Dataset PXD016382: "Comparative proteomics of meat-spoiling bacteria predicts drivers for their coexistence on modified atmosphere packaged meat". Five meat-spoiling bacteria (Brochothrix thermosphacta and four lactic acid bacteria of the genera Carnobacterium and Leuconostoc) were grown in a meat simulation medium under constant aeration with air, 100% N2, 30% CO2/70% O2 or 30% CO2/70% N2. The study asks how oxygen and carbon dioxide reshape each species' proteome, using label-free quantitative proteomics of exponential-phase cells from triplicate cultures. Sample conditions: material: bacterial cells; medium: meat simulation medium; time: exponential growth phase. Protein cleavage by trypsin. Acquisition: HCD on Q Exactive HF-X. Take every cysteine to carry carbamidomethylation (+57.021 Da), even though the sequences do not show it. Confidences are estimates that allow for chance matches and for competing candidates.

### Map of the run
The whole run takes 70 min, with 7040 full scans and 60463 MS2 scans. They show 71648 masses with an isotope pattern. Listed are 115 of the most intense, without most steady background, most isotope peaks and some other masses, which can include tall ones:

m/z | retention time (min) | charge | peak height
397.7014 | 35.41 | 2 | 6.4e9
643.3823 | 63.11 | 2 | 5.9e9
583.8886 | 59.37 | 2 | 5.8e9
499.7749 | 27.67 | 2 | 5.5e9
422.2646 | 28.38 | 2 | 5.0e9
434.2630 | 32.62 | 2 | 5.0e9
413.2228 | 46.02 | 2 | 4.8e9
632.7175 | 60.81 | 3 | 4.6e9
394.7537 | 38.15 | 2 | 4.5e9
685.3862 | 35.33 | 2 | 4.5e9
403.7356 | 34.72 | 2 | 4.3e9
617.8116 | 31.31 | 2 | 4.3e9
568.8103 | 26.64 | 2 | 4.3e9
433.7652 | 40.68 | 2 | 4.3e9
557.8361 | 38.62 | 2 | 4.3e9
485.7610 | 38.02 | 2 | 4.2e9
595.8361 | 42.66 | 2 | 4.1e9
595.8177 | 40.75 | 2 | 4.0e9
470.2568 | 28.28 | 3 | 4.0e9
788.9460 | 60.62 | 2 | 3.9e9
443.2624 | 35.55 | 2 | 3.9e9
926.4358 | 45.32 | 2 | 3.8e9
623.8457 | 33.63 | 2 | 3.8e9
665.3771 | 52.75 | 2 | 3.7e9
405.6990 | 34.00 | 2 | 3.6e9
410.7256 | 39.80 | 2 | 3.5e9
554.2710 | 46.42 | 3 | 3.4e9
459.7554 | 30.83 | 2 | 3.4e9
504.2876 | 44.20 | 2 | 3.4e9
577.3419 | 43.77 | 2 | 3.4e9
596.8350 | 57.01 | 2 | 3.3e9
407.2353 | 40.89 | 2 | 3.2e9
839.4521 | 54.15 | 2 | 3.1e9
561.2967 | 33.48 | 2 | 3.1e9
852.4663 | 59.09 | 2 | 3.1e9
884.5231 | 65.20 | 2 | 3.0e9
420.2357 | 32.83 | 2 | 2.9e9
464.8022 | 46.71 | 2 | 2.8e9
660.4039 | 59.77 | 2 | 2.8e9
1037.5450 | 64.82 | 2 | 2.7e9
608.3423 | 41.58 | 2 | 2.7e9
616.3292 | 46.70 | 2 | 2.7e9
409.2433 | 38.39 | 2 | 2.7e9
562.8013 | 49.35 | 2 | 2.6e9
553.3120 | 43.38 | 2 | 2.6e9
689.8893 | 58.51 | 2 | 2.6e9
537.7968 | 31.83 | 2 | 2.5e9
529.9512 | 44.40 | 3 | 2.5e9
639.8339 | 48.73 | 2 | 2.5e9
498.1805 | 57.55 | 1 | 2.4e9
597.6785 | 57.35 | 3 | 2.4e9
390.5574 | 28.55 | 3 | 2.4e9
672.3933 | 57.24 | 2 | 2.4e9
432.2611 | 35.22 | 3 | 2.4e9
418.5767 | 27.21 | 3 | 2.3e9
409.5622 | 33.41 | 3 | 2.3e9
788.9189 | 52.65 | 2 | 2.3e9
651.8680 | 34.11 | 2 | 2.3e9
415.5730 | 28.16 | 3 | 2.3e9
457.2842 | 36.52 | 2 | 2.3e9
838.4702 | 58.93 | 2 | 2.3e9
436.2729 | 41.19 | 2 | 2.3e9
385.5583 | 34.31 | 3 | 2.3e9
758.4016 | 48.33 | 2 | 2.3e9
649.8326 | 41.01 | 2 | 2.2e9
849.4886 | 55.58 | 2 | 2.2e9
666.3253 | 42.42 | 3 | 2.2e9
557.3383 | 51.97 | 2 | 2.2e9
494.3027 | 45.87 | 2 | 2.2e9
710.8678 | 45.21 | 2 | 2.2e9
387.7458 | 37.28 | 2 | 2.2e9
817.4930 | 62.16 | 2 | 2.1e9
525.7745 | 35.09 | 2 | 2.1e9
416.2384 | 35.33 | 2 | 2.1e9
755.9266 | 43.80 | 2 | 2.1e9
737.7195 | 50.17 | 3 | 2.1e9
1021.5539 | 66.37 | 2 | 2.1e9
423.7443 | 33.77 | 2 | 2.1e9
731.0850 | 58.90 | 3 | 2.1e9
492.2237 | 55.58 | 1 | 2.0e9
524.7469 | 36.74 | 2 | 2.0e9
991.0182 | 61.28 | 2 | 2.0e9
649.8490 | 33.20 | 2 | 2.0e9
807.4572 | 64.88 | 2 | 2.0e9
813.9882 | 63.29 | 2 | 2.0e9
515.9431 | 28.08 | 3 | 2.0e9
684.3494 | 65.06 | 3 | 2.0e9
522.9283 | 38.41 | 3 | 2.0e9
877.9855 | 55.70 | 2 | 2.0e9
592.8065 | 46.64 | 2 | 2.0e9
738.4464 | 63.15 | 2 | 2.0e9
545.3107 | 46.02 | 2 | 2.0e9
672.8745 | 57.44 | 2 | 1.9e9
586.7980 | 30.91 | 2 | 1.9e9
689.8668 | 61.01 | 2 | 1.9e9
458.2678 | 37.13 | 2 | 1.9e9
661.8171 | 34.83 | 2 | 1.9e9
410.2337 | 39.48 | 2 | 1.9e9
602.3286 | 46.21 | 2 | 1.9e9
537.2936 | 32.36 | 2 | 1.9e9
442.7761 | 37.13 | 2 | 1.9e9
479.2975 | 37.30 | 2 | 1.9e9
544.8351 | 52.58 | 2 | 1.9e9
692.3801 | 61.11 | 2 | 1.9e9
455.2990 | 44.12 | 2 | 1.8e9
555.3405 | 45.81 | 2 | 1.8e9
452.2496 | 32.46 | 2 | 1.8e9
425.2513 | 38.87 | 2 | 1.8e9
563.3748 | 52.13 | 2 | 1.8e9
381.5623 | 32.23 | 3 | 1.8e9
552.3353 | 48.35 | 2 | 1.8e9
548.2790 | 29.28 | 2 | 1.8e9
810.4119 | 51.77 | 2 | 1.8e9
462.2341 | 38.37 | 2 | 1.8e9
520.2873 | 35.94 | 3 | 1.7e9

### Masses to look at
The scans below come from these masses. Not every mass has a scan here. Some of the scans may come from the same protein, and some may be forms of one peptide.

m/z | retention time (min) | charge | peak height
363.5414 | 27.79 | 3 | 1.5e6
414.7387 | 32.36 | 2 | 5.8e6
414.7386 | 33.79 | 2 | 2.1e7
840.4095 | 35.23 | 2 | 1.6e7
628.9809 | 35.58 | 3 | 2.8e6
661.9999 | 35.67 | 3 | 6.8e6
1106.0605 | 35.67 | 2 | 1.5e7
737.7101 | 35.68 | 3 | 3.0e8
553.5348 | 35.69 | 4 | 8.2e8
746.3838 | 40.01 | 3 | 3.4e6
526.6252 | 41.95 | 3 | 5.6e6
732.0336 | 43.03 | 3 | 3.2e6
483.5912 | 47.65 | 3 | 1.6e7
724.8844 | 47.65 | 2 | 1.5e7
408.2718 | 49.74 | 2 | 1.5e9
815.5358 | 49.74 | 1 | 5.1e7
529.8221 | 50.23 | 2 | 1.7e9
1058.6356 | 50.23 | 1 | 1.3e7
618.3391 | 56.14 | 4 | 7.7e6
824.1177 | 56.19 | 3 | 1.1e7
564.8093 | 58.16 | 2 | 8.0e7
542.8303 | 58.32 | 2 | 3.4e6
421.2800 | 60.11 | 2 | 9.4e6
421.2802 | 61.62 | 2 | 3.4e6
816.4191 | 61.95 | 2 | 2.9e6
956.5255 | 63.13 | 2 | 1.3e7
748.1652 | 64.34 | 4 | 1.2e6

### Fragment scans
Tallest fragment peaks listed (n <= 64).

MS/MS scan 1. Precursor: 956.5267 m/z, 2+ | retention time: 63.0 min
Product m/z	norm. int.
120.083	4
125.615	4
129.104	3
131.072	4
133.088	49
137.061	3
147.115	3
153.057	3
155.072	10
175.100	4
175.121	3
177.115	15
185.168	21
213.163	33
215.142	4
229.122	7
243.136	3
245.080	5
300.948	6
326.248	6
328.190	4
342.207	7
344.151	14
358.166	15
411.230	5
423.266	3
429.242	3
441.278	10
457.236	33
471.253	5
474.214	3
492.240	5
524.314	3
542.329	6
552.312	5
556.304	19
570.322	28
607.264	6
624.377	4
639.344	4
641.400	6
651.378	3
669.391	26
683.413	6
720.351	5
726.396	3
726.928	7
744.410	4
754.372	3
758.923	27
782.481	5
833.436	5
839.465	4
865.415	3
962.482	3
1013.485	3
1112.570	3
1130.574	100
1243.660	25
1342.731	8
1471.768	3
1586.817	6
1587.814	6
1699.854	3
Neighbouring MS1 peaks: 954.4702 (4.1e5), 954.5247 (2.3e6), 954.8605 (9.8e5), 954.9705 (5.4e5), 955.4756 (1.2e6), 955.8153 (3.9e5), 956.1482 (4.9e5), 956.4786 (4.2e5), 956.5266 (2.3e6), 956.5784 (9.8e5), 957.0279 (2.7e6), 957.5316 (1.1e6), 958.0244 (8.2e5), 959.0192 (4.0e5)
Leading candidate: LVIDEVIPAELLDDETK [firm]
From: S-adenosylmethionine synthase (metK, A0A1D2LKG8)
Ion assignments: y1-H2O (129.104); y1 (147.115); a2 (185.168); b2 (213.163); internal EL-CO (215.142); internal ID (229.122); internal EL (243.136); internal DE (245.080); b3 (326.248); internal VID (328.190); internal EVI (342.207); internal DEV (344.151); internal IDE (358.166); internal IPAE (411.230); b4-H2O (423.266); b4 (441.278); internal VIDE (457.236); internal ELLD (471.253); y4 (492.240); internal PAELL (524.314); a5 (542.329); b5-H2O (552.312); b5 (570.322); y5 (607.264); internal PAELLD (639.344); a6 (641.400); b6-H2O (651.378); b6 (669.391); y6 (720.351); b7 (782.481); y7 (833.436); y8 (962.482); y10-H2O (1112.570); y10 (1130.574); y11 (1243.660); y12 (1342.731); y13 (1471.768); y14 (1586.817); y14 13C (1587.814)

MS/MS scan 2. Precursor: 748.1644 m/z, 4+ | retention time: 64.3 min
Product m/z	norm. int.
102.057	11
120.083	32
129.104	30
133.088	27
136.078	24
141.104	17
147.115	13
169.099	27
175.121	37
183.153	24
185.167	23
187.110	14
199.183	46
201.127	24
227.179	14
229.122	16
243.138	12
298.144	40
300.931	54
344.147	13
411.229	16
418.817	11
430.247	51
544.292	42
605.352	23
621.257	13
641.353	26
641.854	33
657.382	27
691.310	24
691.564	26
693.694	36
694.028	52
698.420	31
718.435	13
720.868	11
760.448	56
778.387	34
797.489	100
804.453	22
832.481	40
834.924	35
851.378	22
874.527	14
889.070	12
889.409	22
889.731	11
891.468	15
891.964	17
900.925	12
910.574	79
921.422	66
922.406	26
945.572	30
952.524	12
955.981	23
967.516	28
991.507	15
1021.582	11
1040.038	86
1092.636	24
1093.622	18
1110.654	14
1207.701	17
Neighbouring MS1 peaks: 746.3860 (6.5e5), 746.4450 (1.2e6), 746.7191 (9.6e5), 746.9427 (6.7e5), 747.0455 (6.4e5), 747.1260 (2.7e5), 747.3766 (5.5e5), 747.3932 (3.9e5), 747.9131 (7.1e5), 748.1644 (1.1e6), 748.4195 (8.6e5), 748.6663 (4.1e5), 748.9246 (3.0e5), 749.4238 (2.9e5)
Leading candidate: KLVIDEVIPAELLDDETKYFINPTGR at M+1 [firm]
From: S-adenosylmethionine synthase (metK, A0A1D2LKG8)
Ion assignments: Imm-E (102.057); Imm-F (120.083); Imm-Y (136.078); y1 (175.121); internal PAE (298.144); internal IPAE (411.229); y4 (430.247); y5 (544.292); y6 (657.382); y18+++ (693.694); y18+++ 13C (694.028); b6 (698.420); y12++ (720.868); y13++ (778.387); b7 (797.489); y7 (804.453); b15++ (832.481); y14++ (834.924); y15++ (891.468); y15++ 13C (891.964); b8 (910.574); y16++ (955.981); y8 (967.516); y17++ (991.507); y18++ (1040.038); b11 (1207.701)

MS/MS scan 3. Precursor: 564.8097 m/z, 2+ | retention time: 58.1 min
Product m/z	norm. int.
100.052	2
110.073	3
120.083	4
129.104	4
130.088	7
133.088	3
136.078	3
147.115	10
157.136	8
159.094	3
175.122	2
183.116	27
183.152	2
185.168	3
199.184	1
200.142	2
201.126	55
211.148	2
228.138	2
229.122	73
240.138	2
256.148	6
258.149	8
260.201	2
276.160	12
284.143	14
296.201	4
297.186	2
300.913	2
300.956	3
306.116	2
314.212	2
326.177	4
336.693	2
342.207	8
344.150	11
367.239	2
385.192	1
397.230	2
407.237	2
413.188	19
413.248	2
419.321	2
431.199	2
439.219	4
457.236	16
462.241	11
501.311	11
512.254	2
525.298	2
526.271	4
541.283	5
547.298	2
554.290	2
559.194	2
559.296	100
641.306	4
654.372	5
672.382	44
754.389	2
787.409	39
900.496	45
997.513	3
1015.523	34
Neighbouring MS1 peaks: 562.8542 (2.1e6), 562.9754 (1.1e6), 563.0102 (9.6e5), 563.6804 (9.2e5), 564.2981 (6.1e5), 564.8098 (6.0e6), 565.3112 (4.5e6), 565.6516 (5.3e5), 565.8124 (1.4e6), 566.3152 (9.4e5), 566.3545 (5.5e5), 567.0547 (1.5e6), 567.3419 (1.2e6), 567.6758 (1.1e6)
Leading candidate: LDLDLPWEK [firm]
From: S-adenosylmethionine synthase (metK, A0A1D2LKG8)
Ion assignments: y1-H2O (129.104); y1-NH3 (130.088); y1 (147.115); Imm-W (159.094); internal LP-CO (183.152); a2 (201.126); internal LP (211.148); b2 (229.122); internal PW-CO (256.148); y2-H2O (258.149); y2 (276.160); internal PW (284.143); a3 (314.212); internal DLP (326.177); y5++ (336.693); b3 (342.207); internal DLD (344.150); internal LPW (397.230); internal PWE (413.188); b4 (457.236); y3 (462.241); internal DLPW (512.254); internal LPWE (526.271); y4-H2O (541.283); y4 (559.296); y5-H2O (654.372); y5 (672.382); y6 (787.409); y7 (900.496); y8-H2O (997.513); y8 (1015.523)

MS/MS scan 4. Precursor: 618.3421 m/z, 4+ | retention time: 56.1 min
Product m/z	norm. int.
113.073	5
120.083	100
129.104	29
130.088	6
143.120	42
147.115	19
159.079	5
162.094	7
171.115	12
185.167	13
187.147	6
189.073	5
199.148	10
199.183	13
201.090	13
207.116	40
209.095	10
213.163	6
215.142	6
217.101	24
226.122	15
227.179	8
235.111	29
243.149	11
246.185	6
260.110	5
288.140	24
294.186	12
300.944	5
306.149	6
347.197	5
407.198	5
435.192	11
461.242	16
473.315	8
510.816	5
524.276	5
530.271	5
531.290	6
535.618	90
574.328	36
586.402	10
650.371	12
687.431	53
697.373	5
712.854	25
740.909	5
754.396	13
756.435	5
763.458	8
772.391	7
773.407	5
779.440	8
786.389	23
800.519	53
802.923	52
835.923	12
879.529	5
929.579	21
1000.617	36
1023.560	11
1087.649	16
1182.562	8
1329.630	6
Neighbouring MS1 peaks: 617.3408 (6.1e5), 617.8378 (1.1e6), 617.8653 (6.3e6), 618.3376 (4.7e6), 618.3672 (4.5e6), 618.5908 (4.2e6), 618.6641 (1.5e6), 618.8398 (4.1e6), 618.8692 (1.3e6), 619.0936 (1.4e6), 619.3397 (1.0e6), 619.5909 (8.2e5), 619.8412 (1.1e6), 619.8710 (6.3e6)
Leading candidate: NKPTFTPHIDTGDFVIIINAEK [good]
From: Large ribosomal subunit protein uL13 (rplM, A0A1D2KUI6)
Ion assignments: b2-H2O++ (113.073); Imm-F (120.083); y1-H2O (129.104); y1-NH3 (130.088); y1 (147.115); b3-NH3++ (162.094); b2-NH3 (226.122); b2 (243.149); y3 (347.197); y4 (461.242); y5 (574.328); b13++ (712.854); b14++ (786.389); b15++ (835.923)
Probable second peptide in the scan: FSAELTLNLVK (2+, m/z 617.87): b2 (235.111); y2 (246.185); b3 (306.149); b4 (435.192); y4 (473.315); y5 (586.402); y8 (929.579); y9 (1000.617); y10 (1087.649)

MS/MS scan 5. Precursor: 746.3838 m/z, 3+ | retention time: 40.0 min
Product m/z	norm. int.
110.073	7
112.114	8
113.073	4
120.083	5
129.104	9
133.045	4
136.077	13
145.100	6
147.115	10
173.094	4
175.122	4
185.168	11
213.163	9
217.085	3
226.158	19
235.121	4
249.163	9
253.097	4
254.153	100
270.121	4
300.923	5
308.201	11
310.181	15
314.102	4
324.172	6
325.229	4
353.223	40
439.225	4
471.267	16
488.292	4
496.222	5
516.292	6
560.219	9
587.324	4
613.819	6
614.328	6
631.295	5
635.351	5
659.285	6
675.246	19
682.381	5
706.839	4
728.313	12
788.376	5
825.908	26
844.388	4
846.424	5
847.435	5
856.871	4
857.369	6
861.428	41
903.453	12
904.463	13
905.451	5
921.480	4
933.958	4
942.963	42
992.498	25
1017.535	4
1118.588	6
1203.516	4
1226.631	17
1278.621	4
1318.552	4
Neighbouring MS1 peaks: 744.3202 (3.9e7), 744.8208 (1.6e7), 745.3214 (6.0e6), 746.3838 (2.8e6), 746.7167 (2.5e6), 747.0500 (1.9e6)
Leading candidate: (+26.02)-LNVYAGTEHPHAAQSPVEYK [good]
From: Large ribosomal subunit protein uL13 (rplM, A0A1D2KUI6)
Ion assignments: Imm-H (110.073); a1 (112.114); y1-H2O (129.104); Imm-Y (136.077); y1 (147.115); a2 (226.158); internal HP (235.121); b2 (254.153); y2 (310.181); a3 (325.229); b3 (353.223); y3 (439.225); a4 (488.292); b4 (516.292); b5 (587.324); y11++ (613.819); y5 (635.351); y15++ (825.908); y16++ (861.428); y8 (921.480); y17-H2O++ (933.958); y17++ (942.963); y18++ (992.498); y11 (1226.631)

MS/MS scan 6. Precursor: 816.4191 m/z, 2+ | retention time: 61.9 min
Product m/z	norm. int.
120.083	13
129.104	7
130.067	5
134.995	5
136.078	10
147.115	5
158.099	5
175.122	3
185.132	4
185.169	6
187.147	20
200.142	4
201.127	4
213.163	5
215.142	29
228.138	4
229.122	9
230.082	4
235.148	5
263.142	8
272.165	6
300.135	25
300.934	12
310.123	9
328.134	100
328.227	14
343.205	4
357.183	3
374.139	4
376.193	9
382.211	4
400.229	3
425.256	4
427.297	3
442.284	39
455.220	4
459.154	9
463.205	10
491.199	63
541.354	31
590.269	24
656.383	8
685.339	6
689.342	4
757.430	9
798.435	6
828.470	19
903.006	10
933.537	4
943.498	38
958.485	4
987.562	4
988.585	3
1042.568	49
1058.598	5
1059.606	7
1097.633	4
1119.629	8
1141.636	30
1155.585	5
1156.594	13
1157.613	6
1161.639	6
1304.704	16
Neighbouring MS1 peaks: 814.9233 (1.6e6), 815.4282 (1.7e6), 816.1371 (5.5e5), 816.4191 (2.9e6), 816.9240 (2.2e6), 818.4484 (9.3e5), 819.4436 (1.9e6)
Leading candidate: (+26.02)-DWYVVDATDVPLGR [good]
From: Large ribosomal subunit protein uL13 (rplM, A0A1D2KUI6)
Ion assignments: Imm-Y (136.078); y1 (175.122); internal YV-CO (235.148); internal YV (263.142); b2-H2O (310.123); b2 (328.134); y4-NH3 (425.256); y4 (442.284); a3 (463.205); b3 (491.199); y5 (541.354); b4 (590.269); y6 (656.383); b5 (689.342); y7 (757.430); y8 (828.470); y9 (943.498); y10 (1042.568); y11 (1141.636); y12 (1304.704)

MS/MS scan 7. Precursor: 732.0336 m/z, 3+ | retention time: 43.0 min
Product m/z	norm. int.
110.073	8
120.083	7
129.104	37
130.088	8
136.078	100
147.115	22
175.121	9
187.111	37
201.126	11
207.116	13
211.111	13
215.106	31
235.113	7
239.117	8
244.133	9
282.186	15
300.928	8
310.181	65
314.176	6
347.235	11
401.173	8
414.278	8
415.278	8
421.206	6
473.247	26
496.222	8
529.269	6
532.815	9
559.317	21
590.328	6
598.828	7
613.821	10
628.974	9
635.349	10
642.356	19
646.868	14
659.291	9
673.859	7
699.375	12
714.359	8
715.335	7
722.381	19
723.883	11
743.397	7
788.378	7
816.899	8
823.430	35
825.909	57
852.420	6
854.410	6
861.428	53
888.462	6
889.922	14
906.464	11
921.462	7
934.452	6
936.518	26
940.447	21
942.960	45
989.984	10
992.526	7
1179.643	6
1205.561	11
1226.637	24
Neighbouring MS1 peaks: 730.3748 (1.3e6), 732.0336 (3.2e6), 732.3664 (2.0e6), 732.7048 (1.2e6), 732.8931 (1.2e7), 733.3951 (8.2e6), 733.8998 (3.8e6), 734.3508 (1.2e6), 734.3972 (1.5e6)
Compared with scan 5, this peptide measures about 43.05 Da lighter. The peaks in common include scan 5's y1, y5, y11, y11++, y15++ and y16++. Shifted by that mass: scan 5's b3 to 310.181, b4 to 473.247.
Leading candidate: LN(-17.03)VYAGTEHPHAAQSPVEYK [fair]
From: Large ribosomal subunit protein uL13 (rplM, A0A1D2KUI6), if the peptide is right
Ion assignments: Imm-H (110.073); y1-H2O (129.104); y1-NH3 (130.088); Imm-Y (136.078); y1 (147.115); internal YA-CO (207.116); b2 (211.111); internal YA (235.113); a3 (282.186); b3 (310.181); b4 (473.247); y11++ (613.821); y17+++ (628.974); y5 (635.349); y6 (722.381); y15-H2O++ (816.899); y15++ (825.909); y16-H2O++ (852.420); y16++ (861.428); b18-NH3++ (934.452); b18++ (942.960); y9 (992.526); y11 (1226.637)

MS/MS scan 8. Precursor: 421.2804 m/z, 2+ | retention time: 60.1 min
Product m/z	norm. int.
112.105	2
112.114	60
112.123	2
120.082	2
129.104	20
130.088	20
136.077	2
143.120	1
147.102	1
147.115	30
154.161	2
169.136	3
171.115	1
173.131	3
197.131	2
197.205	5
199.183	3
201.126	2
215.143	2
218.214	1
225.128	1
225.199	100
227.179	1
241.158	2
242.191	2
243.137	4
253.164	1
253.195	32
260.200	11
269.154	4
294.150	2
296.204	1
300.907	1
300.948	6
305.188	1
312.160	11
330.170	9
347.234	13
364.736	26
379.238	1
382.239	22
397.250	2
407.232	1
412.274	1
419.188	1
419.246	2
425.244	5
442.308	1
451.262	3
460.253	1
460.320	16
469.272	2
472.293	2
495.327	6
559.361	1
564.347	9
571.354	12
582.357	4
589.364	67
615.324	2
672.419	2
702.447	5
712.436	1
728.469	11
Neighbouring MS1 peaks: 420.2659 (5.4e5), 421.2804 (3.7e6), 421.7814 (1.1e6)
Leading candidate: (+26.02)-LLELSIK [fair]
From: Large ribosomal subunit protein uL13 (rplM, A0A1D2KUI6), if the peptide is right
Ion assignments: a1 (112.114); y1-H2O (129.104); y1-NH3 (130.088); y1 (147.115); internal LS-CO (173.131); internal LS (201.126); internal LE-CO (215.143); internal LE-H2O (225.128); a2 (225.199); y2-H2O (242.191); internal LE (243.137); b2 (253.195); y2 (260.200); internal ELS-H2O (312.160); internal ELS (330.170); y3 (347.234); b3 (382.239); parent-H2O++ (412.274); y4-H2O (442.308); y4 (460.320); b4 (495.327); b5-H2O (564.347); y5-H2O (571.354); b5 (582.357); y5 (589.364); y6 (702.447)

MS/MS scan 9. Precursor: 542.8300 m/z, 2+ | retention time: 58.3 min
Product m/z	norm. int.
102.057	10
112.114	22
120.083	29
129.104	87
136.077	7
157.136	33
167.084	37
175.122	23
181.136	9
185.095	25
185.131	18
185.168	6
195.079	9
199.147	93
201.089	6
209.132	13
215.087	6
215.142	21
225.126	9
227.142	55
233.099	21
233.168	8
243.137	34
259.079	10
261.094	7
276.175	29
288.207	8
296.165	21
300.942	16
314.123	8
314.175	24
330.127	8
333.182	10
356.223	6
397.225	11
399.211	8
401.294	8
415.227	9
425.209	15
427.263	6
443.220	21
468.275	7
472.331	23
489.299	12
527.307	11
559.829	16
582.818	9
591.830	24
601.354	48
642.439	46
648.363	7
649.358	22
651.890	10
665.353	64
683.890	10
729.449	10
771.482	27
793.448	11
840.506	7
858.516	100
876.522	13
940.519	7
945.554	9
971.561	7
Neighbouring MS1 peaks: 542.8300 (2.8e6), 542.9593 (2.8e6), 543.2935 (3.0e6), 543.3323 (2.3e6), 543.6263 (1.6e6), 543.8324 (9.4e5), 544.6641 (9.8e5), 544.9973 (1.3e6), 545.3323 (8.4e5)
Leading candidate: (+26.02)-LSSEVAAILR [fair]
From: Large ribosomal subunit protein uL13 (rplM, A0A1D2KUI6), if the peptide is right
Ion assignments: Imm-E (102.057); a1 (112.114); y1 (175.122); a2 (199.147); b2-H2O (209.132); b2 (227.142); y2 (288.207); b3-H2O (296.165); b3 (314.175); y3 (401.294); a4 (415.227); b4-H2O (425.209); b4 (443.220); y4 (472.331); y6 (642.439); y7 (771.482); y8-H2O (840.506); y8 (858.516); y9 (945.554)

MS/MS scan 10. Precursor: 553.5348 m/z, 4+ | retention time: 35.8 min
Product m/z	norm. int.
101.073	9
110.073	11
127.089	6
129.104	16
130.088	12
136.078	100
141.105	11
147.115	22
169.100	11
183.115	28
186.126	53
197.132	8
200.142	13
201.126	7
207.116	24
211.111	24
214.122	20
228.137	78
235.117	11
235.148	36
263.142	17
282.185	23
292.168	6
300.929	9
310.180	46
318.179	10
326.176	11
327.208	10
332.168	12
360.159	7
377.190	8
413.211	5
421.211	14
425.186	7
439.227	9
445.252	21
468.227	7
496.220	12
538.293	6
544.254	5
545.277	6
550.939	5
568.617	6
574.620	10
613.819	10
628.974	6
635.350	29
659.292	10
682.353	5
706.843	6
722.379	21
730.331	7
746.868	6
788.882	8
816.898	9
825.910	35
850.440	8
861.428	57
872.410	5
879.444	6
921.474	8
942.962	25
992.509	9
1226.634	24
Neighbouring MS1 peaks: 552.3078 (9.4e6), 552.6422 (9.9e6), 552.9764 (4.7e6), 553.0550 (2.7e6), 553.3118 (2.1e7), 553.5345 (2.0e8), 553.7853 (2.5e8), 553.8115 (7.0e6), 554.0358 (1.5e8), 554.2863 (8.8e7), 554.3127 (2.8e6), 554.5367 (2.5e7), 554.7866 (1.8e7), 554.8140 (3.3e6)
Against scan 5, the neutral mass is about 26.02 Da lighter. Shared peaks include that scan's y3, y5, y8, y11, y11++, y15++, y16++ and y17++. Shifted by that mass: that scan's b2 to 228.137, b3 to 327.208.
Leading candidate: LNVYAGTEHPHAAQSPVEYK [firm]
From: Large ribosomal subunit protein uL13 (rplM, A0A1D2KUI6)
Ion assignments: Imm-Q (101.073); Imm-H (110.073); y1-H2O (129.104); y1-NH3 (130.088); Imm-Y (136.078); y1 (147.115); internal NV-CO (186.126); internal PV (197.132); a2 (200.142); b2-NH3 (211.111); internal NV (214.122); b2 (228.137); internal VY-CO (235.148); internal VY (263.142); y2-H2O (292.168); y2 (310.180); y5++ (318.179); internal PVE (326.176); b3 (327.208); internal NVY (377.190); internal SPVE (413.211); y3-H2O (421.211); internal GTEH (425.186); y3 (439.227); y4 (538.293); y15+++ (550.939); y16+++ (574.620); y11++ (613.819); y17+++ (628.974); y5 (635.350); y12++ (682.353); y6 (722.379); y13++ (746.868); b15++ (788.882); y15-H2O++ (816.898); y15++ (825.910); y7 (850.440); y16++ (861.428); y8 (921.474); y17++ (942.962); y9 (992.509); y11 (1226.634)

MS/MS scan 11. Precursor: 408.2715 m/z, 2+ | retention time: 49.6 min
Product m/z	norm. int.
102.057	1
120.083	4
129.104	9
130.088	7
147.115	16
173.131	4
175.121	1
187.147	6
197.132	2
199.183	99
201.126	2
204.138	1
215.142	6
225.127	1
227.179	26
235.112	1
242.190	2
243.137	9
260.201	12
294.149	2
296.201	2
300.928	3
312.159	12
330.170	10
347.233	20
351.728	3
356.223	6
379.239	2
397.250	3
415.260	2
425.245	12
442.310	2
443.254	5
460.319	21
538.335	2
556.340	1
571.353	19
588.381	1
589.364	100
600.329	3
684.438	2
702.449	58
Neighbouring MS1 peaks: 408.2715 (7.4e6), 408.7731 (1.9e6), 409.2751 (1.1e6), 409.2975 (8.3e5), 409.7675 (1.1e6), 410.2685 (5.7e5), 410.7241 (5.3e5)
Leading candidate: LLELSIK [firm]
From: Large ribosomal subunit protein uL13 (rplM, A0A1D2KUI6)
Ion assignments: Imm-E (102.057); y1-H2O (129.104); y1-NH3 (130.088); y1 (147.115); internal LS-CO (173.131); a2 (199.183); internal LS (201.126); internal LE-CO (215.142); internal LE-H2O (225.127); b2 (227.179); y2-H2O (242.190); internal LE (243.137); y2 (260.201); internal ELS-H2O (312.159); internal ELS (330.170); y3 (347.233); y6++ (351.728); b3 (356.223); y4-H2O (442.310); internal LELS (443.254); y4 (460.319); b5-H2O (538.335); b5 (556.340); y5-H2O (571.353); y5 (589.364); y6-H2O (684.438); y6 (702.449)

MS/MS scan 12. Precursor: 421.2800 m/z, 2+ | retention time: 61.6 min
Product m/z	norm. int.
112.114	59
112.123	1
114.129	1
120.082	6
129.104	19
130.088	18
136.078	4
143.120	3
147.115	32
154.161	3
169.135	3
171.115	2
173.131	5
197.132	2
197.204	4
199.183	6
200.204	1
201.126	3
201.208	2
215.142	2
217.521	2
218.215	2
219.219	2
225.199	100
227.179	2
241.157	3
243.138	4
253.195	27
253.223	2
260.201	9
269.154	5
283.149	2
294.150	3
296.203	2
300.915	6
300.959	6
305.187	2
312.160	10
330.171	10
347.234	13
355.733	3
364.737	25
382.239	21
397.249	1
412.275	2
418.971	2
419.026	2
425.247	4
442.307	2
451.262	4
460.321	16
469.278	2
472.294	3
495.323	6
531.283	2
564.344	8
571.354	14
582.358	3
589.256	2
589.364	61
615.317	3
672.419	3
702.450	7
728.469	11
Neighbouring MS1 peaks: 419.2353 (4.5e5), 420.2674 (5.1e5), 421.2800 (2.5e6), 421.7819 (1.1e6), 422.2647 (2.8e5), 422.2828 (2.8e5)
Against scan 11, the neutral mass is about 26.02 Da heavier. Recurring here: scan 11's y1, y2, y3, y4, y5 and y6. Moved by the same mass: that scan's b2 to 253.195, b3 to 382.239, b5 to 582.358.
Leading candidate: (+26.02)-LLELSIK [fair]
From: Large ribosomal subunit protein uL13 (rplM, A0A1D2KUI6), if the peptide is right
Ion assignments: a1 (112.114); y1-H2O (129.104); y1-NH3 (130.088); y1 (147.115); internal LS-CO (173.131); internal LS (201.126); internal LE-CO (215.142); a2 (225.199); internal LE (243.138); b2 (253.195); y2 (260.201); internal ELS-H2O (312.160); internal ELS (330.171); y3 (347.234); b3 (382.239); parent-H2O++ (412.275); y4-H2O (442.307); y4 (460.321); b4 (495.323); b5-H2O (564.344); y5-H2O (571.354); b5 (582.358); y5 (589.364); y6 (702.450)

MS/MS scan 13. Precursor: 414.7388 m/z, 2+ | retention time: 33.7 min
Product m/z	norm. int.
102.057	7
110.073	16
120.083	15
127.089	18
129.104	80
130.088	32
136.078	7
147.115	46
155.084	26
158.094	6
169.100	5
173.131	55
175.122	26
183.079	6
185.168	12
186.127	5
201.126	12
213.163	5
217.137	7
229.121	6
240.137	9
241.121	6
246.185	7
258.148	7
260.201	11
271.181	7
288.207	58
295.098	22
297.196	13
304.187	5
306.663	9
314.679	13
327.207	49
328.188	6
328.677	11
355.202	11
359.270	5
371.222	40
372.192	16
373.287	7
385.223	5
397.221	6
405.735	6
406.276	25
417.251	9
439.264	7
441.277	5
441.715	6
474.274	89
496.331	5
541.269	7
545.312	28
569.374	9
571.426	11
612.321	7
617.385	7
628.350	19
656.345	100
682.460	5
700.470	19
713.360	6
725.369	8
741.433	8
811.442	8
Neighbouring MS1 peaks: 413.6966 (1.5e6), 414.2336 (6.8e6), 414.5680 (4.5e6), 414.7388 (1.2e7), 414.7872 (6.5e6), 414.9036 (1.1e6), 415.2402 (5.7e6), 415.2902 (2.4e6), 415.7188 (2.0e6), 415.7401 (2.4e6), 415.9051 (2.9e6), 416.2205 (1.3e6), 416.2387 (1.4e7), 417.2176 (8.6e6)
Leading candidate: SIT(-18.01)AGELR [good]
From: Large ribosomal subunit protein uL13 (rplM, A0A1D2KUI6)
Ion assignments: Imm-E (102.057); y1-NH3 (158.094); a2 (173.131); y1 (175.122); b2 (201.126); y2-NH3 (271.181); y2 (288.207); y6++ (314.679); a4 (327.207); b4 (355.202); y7++ (371.222); parent-H2O++ (405.735); y3 (417.251); y4 (474.274); b6 (541.269); y5 (545.312); y6 (628.350); y7 (741.433)

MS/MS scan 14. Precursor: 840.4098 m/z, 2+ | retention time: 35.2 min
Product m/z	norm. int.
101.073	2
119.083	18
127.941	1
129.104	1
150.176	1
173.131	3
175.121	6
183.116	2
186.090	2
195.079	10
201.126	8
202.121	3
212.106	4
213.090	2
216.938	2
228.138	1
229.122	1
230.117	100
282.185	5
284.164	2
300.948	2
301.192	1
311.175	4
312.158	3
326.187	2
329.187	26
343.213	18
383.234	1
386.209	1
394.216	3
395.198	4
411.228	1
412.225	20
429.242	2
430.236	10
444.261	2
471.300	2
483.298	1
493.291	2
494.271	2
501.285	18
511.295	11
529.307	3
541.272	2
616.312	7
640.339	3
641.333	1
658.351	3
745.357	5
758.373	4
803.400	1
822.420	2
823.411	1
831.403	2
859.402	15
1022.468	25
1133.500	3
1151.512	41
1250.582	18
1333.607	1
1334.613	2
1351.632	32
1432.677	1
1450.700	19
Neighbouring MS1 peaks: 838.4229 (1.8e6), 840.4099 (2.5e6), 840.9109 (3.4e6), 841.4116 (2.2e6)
Leading candidate: TQVTVEYNEDGTPAR [firm]
From: S-adenosylmethionine synthase (metK, A0A1D2LKG8)
Ion assignments: Imm-Q (101.073); internal VT-CO (173.131); y1 (175.121); internal VT-H2O (183.116); internal VT (201.126); a2 (202.121); b2-H2O (212.106); b2-NH3 (213.090); internal QV (228.138); internal VE (229.122); b2 (230.117); a3 (301.192); b3-H2O (311.175); b3-NH3 (312.158); y3-NH3 (326.187); b3 (329.187); y3 (343.213); b4-H2O (412.225); internal VTVE (429.242); b4 (430.236); y4 (444.261); y5 (501.285); b5-H2O (511.295); b5 (529.307); y6 (616.312); b6-H2O (640.339); b6 (658.351); y7 (745.357); b7-H2O (803.400); parent-H2O++ (831.403); y8 (859.402); y9 (1022.468); y10-H2O (1133.500); y10 (1151.512); y11 (1250.582); y12-NH3 (1334.613); y12 (1351.632); y13-H2O (1432.677); y13 (1450.700)

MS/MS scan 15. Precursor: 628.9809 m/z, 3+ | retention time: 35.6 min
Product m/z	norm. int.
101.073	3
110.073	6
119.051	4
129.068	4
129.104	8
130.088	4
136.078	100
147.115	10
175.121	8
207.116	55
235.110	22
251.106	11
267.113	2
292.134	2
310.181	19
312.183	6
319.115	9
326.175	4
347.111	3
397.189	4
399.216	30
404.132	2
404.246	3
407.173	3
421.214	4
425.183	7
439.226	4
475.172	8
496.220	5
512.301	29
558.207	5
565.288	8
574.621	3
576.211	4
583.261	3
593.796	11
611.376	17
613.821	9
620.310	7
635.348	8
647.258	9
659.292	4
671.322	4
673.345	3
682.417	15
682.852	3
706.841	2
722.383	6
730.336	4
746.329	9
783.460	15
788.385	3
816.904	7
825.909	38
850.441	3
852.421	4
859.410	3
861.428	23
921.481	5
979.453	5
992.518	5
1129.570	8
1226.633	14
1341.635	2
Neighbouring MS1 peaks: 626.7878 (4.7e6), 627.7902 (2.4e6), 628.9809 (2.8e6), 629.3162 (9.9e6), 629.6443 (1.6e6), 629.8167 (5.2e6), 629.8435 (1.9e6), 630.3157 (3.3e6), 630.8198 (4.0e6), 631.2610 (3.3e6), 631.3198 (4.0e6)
Compared with scan 10, the neutral mass is about 326.19 Da lighter. The peaks in common include scan 10's y7, y8, y9, y11, y11++, y15++, y16++ and y16+++.
Leading candidate: YAGTEHPHAAQSPVEYK [firm]
From: Large ribosomal subunit protein uL13 (rplM, A0A1D2KUI6)
Ion assignments: Imm-Q (101.073); Imm-H (110.073); internal AG (129.068); y1-H2O (129.104); y1-NH3 (130.088); Imm-Y (136.078); y1 (147.115); a2 (207.116); b2 (235.110); internal EH (267.113); b3 (292.134); y2 (310.181); internal PVE (326.175); y3-H2O (421.214); internal GTEH (425.183); y3 (439.226); y10++ (565.288); y16+++ (574.621); y11++ (613.821); y5 (635.348); b6 (659.292); y12-H2O++ (673.345); y6 (722.383); y14-H2O++ (788.385); y15-H2O++ (816.904); y15++ (825.909); y7 (850.441); y16-H2O++ (852.421); y16++ (861.428); y8 (921.481); y9 (992.518); y10 (1129.570); y11 (1226.633)

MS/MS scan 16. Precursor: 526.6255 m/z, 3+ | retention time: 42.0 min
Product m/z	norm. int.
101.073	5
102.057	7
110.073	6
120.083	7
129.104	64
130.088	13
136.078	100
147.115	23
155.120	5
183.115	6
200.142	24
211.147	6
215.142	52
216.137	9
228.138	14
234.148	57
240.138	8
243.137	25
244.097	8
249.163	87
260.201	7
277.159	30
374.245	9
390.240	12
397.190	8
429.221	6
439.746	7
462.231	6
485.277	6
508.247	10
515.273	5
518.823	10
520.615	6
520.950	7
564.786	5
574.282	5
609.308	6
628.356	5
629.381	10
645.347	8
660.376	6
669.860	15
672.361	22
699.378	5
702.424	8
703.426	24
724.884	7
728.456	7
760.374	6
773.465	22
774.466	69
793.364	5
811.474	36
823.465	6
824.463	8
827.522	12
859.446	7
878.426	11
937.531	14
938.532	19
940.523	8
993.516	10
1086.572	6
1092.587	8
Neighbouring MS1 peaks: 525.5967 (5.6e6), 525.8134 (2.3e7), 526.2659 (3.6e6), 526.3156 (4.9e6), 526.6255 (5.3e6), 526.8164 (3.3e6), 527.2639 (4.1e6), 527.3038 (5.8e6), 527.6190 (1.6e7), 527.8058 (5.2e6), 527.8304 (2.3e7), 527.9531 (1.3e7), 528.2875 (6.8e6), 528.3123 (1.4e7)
Leading candidate: KENIVDYLRPDSK at M+1 [firm]
From: S-adenosylmethionine synthase (metK, A0A1D2LKG8)
Ion assignments: Imm-E (102.057); y1-H2O (129.104); y1-NH3 (130.088); Imm-Y (136.078); y1 (147.115); y2-H2O (216.137); y2 (234.148); b2-H2O (240.138); y7++ (439.746); b4 (485.277); parent-NH3+++ (520.615); parent-NH3+++ 13C (520.950); b11++ (672.361); b6 (699.378); y12++ (724.884); y8 (993.516); y9 (1092.587)

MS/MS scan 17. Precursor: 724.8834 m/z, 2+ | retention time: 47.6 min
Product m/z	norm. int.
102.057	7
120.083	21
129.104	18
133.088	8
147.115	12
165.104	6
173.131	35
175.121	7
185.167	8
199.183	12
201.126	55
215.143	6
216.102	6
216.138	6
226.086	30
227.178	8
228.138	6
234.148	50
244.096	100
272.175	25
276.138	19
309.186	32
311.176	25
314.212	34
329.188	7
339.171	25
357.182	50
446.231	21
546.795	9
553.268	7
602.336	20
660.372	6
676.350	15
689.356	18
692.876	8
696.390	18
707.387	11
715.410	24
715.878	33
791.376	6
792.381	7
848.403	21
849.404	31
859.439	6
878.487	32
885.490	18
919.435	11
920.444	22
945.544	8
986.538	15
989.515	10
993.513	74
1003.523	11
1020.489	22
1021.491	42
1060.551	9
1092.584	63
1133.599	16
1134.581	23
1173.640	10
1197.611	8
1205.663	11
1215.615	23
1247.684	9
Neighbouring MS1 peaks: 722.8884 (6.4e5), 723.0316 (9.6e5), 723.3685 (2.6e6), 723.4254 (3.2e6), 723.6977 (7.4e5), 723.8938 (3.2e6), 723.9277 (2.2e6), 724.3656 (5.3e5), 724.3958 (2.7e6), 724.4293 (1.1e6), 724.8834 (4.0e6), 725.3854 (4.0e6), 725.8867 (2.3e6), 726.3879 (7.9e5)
Leading candidate: ENIVDYLRPDSK [firm]
From: S-adenosylmethionine synthase (metK, A0A1D2LKG8)
Ion assignments: a1 (102.057); y1-H2O (129.104); y1 (147.115); a2 (216.102); y2-H2O (216.138); b2-H2O (226.086); internal NI (228.138); y2 (234.148); b2 (244.096); a3 (329.188); b3-H2O (339.171); b3 (357.182); y4 (446.231); y9++ (546.795); b5-H2O (553.268); y5 (602.336); parent-H2O++ (715.878); y7 (878.487); y8 (993.513); y9 (1092.584); b10-H2O (1197.611); y10 (1205.663); b10 (1215.615)

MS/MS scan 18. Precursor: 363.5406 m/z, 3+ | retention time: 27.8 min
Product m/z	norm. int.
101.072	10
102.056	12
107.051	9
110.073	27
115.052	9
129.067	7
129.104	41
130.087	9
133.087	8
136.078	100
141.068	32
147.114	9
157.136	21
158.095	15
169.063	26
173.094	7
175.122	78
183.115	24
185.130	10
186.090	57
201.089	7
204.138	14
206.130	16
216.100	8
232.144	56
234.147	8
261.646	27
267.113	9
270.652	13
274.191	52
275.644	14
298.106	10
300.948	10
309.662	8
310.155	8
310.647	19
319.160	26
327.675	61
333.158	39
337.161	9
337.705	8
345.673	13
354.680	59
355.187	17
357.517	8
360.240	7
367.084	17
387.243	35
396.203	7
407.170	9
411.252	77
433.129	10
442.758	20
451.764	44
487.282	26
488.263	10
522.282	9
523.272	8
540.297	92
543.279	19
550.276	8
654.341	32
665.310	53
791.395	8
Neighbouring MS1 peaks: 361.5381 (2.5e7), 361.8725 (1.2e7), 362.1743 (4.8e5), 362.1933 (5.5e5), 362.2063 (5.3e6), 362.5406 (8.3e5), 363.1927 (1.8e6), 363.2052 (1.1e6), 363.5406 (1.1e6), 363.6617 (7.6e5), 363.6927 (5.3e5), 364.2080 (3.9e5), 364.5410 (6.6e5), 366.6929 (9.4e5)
Leading candidate: IALTGN(+0.98)KADGK [fair]
From: Large ribosomal subunit protein uL13 (rplM, A0A1D2KUI6), if the peptide is right
Ion assignments: y1-H2O (129.104); y1-NH3 (130.087); y1 (147.114); a2 (157.136); b2 (185.130); y2 (204.138); y3 (319.160); y7-NH3++ (337.161); y7++ (345.673); y8++ (396.203); y10++ (488.263); y8 (791.395)

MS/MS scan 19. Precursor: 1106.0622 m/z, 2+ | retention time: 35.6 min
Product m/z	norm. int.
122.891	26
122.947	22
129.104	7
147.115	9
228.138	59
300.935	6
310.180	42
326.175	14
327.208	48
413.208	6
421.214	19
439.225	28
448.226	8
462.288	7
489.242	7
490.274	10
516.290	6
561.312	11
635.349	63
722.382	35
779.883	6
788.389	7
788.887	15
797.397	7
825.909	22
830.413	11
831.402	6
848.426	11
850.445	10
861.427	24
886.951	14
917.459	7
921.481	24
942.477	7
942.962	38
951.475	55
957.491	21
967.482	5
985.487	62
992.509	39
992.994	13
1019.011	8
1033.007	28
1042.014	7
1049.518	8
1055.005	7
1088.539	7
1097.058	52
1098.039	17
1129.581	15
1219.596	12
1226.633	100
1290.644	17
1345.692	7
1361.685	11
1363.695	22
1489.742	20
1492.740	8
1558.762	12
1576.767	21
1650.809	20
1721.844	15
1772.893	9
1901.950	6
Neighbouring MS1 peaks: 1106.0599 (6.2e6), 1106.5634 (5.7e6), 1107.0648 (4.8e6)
The same neutral mass as scan 10, at another charge and at about the same time. Recurring here: scan 10's y5, y6, y7, y8, y11, y15++, y16++ and y17++.
Leading candidate: LNVYAGTEHPHAAQSPVEYK [firm]
From: Large ribosomal subunit protein uL13 (rplM, A0A1D2KUI6)
Ion assignments: y1-H2O (129.104); y1 (147.115); b2 (228.138); y2 (310.180); internal PVE (326.175); b3 (327.208); internal SPVE (413.208); y3-H2O (421.214); y3 (439.225); internal NVYA (448.226); internal PVEY (489.242); b4 (490.274); b5 (561.312); y5 (635.349); y6 (722.382); b15-H2O++ (779.883); y14-H2O++ (788.389); b15++ (788.887); y14++ (797.397); y15++ (825.909); b8-H2O (830.413); b8-NH3 (831.402); b8 (848.426); y7 (850.445); y16++ (861.427); b17++ (886.951); y8 (921.481); b18-H2O++ (942.477); y17++ (942.962); b18++ (951.475); a9 (957.491); b9-H2O (967.482); b9 (985.487); b19++ (1033.007); y19++ (1049.518); parent-H2O++ (1097.058); y10 (1129.581); b11 (1219.596); y11 (1226.633); b12 (1290.644); y12-H2O (1345.692); b13 (1361.685); y12 (1363.695); b14 (1489.742); y13 (1492.740); b15-H2O (1558.762); b15 (1576.767); y15 (1650.809); y16 (1721.844); b17 (1772.893); b18 (1901.950)

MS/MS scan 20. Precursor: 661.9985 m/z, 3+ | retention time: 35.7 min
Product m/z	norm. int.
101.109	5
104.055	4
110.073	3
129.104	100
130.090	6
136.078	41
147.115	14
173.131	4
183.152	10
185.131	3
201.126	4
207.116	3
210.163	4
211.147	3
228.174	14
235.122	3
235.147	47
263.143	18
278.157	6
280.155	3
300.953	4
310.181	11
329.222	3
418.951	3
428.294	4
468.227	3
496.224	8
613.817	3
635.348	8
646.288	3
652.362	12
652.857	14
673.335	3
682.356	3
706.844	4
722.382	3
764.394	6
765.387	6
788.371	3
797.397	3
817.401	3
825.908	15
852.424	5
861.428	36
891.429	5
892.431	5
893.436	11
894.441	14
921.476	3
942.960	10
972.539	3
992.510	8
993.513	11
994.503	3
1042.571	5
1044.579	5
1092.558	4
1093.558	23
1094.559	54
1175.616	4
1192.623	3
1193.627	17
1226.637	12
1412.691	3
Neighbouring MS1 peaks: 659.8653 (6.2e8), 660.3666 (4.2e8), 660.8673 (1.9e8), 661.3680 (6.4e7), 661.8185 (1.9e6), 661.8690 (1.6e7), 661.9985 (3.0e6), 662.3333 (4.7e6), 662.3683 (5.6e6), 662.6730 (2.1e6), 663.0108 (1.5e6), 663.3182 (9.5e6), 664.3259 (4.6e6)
Against scan 15, this peptide measures about 99.05 Da heavier. Recurring here: that scan's y5, y6, y8, y9, y11, y11++, y15++ and y16++.
Leading candidate: VYAGTEHPHAAQSPVEYK [firm]
From: Large ribosomal subunit protein uL13 (rplM, A0A1D2KUI6)
Ion assignments: Imm-K (101.109); Imm-H (110.073); y1-H2O (129.104); y1-NH3 (130.090); Imm-Y (136.078); y1 (147.115); a2 (235.147); b2 (263.143); y2 (310.181); y11++ (613.817); y5 (635.348); y12++ (682.356); y6 (722.382); y14++ (797.397); y15-NH3++ (817.401); y15++ (825.908); y16-H2O++ (852.424); y16++ (861.428); y8 (921.476); y17++ (942.960); y9 (992.510); y11 (1226.637)

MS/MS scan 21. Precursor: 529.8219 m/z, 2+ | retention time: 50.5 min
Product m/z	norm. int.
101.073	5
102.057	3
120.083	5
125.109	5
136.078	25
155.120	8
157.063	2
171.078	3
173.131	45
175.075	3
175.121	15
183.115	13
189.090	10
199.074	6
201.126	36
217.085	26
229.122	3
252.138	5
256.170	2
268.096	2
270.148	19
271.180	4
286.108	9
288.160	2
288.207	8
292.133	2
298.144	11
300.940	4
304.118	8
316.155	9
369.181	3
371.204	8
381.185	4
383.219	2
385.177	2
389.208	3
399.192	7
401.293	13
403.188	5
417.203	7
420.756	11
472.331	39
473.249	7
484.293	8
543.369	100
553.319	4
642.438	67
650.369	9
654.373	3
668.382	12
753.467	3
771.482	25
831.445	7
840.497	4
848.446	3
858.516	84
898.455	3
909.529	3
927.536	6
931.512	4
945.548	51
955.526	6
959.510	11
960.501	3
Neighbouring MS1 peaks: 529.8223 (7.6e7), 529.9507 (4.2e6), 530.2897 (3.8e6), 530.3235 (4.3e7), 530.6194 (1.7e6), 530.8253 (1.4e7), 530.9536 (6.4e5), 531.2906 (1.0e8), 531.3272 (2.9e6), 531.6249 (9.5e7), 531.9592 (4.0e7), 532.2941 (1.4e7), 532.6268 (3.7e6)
Leading candidate: LSSEVAAILR [firm]
From: Large ribosomal subunit protein uL13 (rplM, A0A1D2KUI6)
Ion assignments: Imm-E (102.057); internal SS-H2O (157.063); a2 (173.131); internal SS (175.075); y1 (175.121); b2-H2O (183.115); internal SE-CO (189.090); internal SE-H2O (199.074); b2 (201.126); internal SE (217.085); internal EV (229.122); internal AAI (256.170); b3-H2O (270.148); y2-NH3 (271.180); internal SSE-H2O (286.108); b3 (288.160); y2 (288.207); internal SEV-H2O (298.144); internal SSE (304.118); internal SEV (316.155); a4 (389.208); b4-H2O (399.192); y3 (401.293); internal SSEV (403.188); b4 (417.203); y8-H2O++ (420.756); y4 (472.331); y5 (543.369); y6 (642.438); y7-H2O (753.467); y7 (771.482); y8-H2O (840.497); y8 (858.516); y9-H2O (927.536); y9 (945.548)

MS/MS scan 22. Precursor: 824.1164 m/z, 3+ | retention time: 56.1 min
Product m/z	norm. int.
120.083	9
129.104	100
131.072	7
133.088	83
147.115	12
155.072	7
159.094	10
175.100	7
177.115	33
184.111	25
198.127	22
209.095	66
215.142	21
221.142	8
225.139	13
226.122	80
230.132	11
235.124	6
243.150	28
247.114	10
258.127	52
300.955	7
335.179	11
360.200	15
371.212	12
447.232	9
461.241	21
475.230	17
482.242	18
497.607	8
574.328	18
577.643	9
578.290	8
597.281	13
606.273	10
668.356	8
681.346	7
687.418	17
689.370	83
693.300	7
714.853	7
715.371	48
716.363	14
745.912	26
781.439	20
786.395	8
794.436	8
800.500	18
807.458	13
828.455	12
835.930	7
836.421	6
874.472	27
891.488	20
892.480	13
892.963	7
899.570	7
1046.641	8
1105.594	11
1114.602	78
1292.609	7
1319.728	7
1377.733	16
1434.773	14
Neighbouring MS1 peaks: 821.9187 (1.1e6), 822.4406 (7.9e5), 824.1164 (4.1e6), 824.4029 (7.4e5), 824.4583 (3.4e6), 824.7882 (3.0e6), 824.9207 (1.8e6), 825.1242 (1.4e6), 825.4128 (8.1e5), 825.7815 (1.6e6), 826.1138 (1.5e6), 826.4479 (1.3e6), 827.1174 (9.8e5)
Same neutral mass as scan 4, at another charge and at about the same time. Shared peaks include that scan's b2, b14++, b15++, y1, y4 and y5.
Leading candidate: NKPTFTPHIDTGDFVIIINAEK [good]
From: Large ribosomal subunit protein uL13 (rplM, A0A1D2KUI6)
Ion assignments: Imm-F (120.083); y1-H2O (129.104); y1 (147.115); b2-H2O (225.139); b2-NH3 (226.122); b2 (243.150); internal PTFT (447.232); y4 (461.241); y5 (574.328); internal PTFTPH (681.346); y6 (687.418); b6 (689.370); b14++ (786.395); y7 (800.500); b15++ (835.930); y16++ (891.488); y8 (899.570); y9 (1046.641); y20-H2O++ (1105.594); y20++ (1114.602); y13 (1434.773)

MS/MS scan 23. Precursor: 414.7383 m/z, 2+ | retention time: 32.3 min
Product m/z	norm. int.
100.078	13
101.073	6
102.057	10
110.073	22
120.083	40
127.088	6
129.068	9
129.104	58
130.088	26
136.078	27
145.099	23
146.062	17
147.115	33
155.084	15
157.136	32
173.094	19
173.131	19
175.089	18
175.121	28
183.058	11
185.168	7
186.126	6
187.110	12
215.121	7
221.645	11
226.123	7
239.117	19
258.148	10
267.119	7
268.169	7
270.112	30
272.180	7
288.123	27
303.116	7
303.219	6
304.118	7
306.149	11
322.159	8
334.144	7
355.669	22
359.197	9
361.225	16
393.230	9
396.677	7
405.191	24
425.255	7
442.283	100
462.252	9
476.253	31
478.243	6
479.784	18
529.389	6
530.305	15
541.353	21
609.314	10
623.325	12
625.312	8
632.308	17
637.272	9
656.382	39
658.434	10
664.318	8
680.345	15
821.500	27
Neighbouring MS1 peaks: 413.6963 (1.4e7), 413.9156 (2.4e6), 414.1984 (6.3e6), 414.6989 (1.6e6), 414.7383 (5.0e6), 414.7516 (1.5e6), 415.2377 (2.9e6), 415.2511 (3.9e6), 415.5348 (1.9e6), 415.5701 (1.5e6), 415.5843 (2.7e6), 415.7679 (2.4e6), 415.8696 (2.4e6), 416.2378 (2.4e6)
Relative to scan 6, the neutral mass is about 803.36 Da lighter. Shared peaks include scan 6's y1, y4, y5 and y6.
Leading candidate: ATDVPLGR [good]
From: Large ribosomal subunit protein uL13 (rplM, A0A1D2KUI6)
Ion assignments: a2 (145.099); b2-H2O (155.084); b2 (173.094); y1 (175.121); y4++ (221.645); internal PLG (268.169); b3-H2O (270.112); b3 (288.123); y4-NH3 (425.255); y4 (442.283); y5 (541.353); y6 (656.382)

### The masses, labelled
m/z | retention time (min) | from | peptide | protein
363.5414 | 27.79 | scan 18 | IALTGN(+0.98)KADGK (uncertain) | rplM, if the peptide is right
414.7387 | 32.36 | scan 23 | ATDVPLGR | rplM
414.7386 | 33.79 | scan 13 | SIT(-18.01)AGELR | rplM
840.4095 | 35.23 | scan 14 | TQVTVEYNEDGTPAR | metK
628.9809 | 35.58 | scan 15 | YAGTEHPHAAQSPVEYK | rplM
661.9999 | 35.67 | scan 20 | VYAGTEHPHAAQSPVEYK | rplM
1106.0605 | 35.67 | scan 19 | LNVYAGTEHPHAAQSPVEYK | rplM
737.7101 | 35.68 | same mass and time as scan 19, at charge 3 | LNVYAGTEHPHAAQSPVEYK | rplM
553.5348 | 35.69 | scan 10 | LNVYAGTEHPHAAQSPVEYK | rplM
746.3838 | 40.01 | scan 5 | (+26.02)-LNVYAGTEHPHAAQSPVEYK | rplM
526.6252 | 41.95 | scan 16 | KENIVDYLRPDSK at M+1 | metK
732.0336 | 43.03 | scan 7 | LN(-17.03)VYAGTEHPHAAQSPVEYK (uncertain) | rplM, if the peptide is right
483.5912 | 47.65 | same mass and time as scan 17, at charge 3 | ENIVDYLRPDSK | metK
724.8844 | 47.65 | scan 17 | ENIVDYLRPDSK | metK
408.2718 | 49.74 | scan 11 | LLELSIK | rplM
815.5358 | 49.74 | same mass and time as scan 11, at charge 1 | LLELSIK | rplM
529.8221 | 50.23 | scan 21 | LSSEVAAILR | rplM
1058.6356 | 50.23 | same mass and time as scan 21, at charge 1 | LSSEVAAILR | rplM
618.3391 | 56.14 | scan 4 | NKPTFTPHIDTGDFVIIINAEK | rplM
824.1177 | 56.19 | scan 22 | NKPTFTPHIDTGDFVIIINAEK | rplM
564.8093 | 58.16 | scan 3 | LDLDLPWEK | metK
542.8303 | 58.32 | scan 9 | (+26.02)-LSSEVAAILR (uncertain) | rplM, if the peptide is right
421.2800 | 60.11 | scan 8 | (+26.02)-LLELSIK (uncertain) | rplM, if the peptide is right
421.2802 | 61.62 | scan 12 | (+26.02)-LLELSIK (uncertain) | rplM, if the peptide is right
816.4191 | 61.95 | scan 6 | (+26.02)-DWYVVDATDVPLGR | rplM
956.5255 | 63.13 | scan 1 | LVIDEVIPAELLDDETK | metK
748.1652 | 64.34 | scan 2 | KLVIDEVIPAELLDDETKYFINPTGR at M+1 | metK

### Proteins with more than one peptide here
- Scans 1, 2, 3, 14, 16 and 17: 6 peptides of S-adenosylmethionine synthase (metK, A0A1D2LKG8). These scans cover residues 167-194, 219-244 and 378-386 of its 398 residues.
- Scans 4, 5, 6, 10, 11, 13, 15, 19, 20, 21, 22 and 23: 9 peptides of Large ribosomal subunit protein uL13 (rplM, A0A1D2KUI6). These scans cover residues 15-38, 41-62, 87-94, 101-107 and 123-142 of its 145 residues. Scans 7, 8, 9, 12 and 18 may belong here too.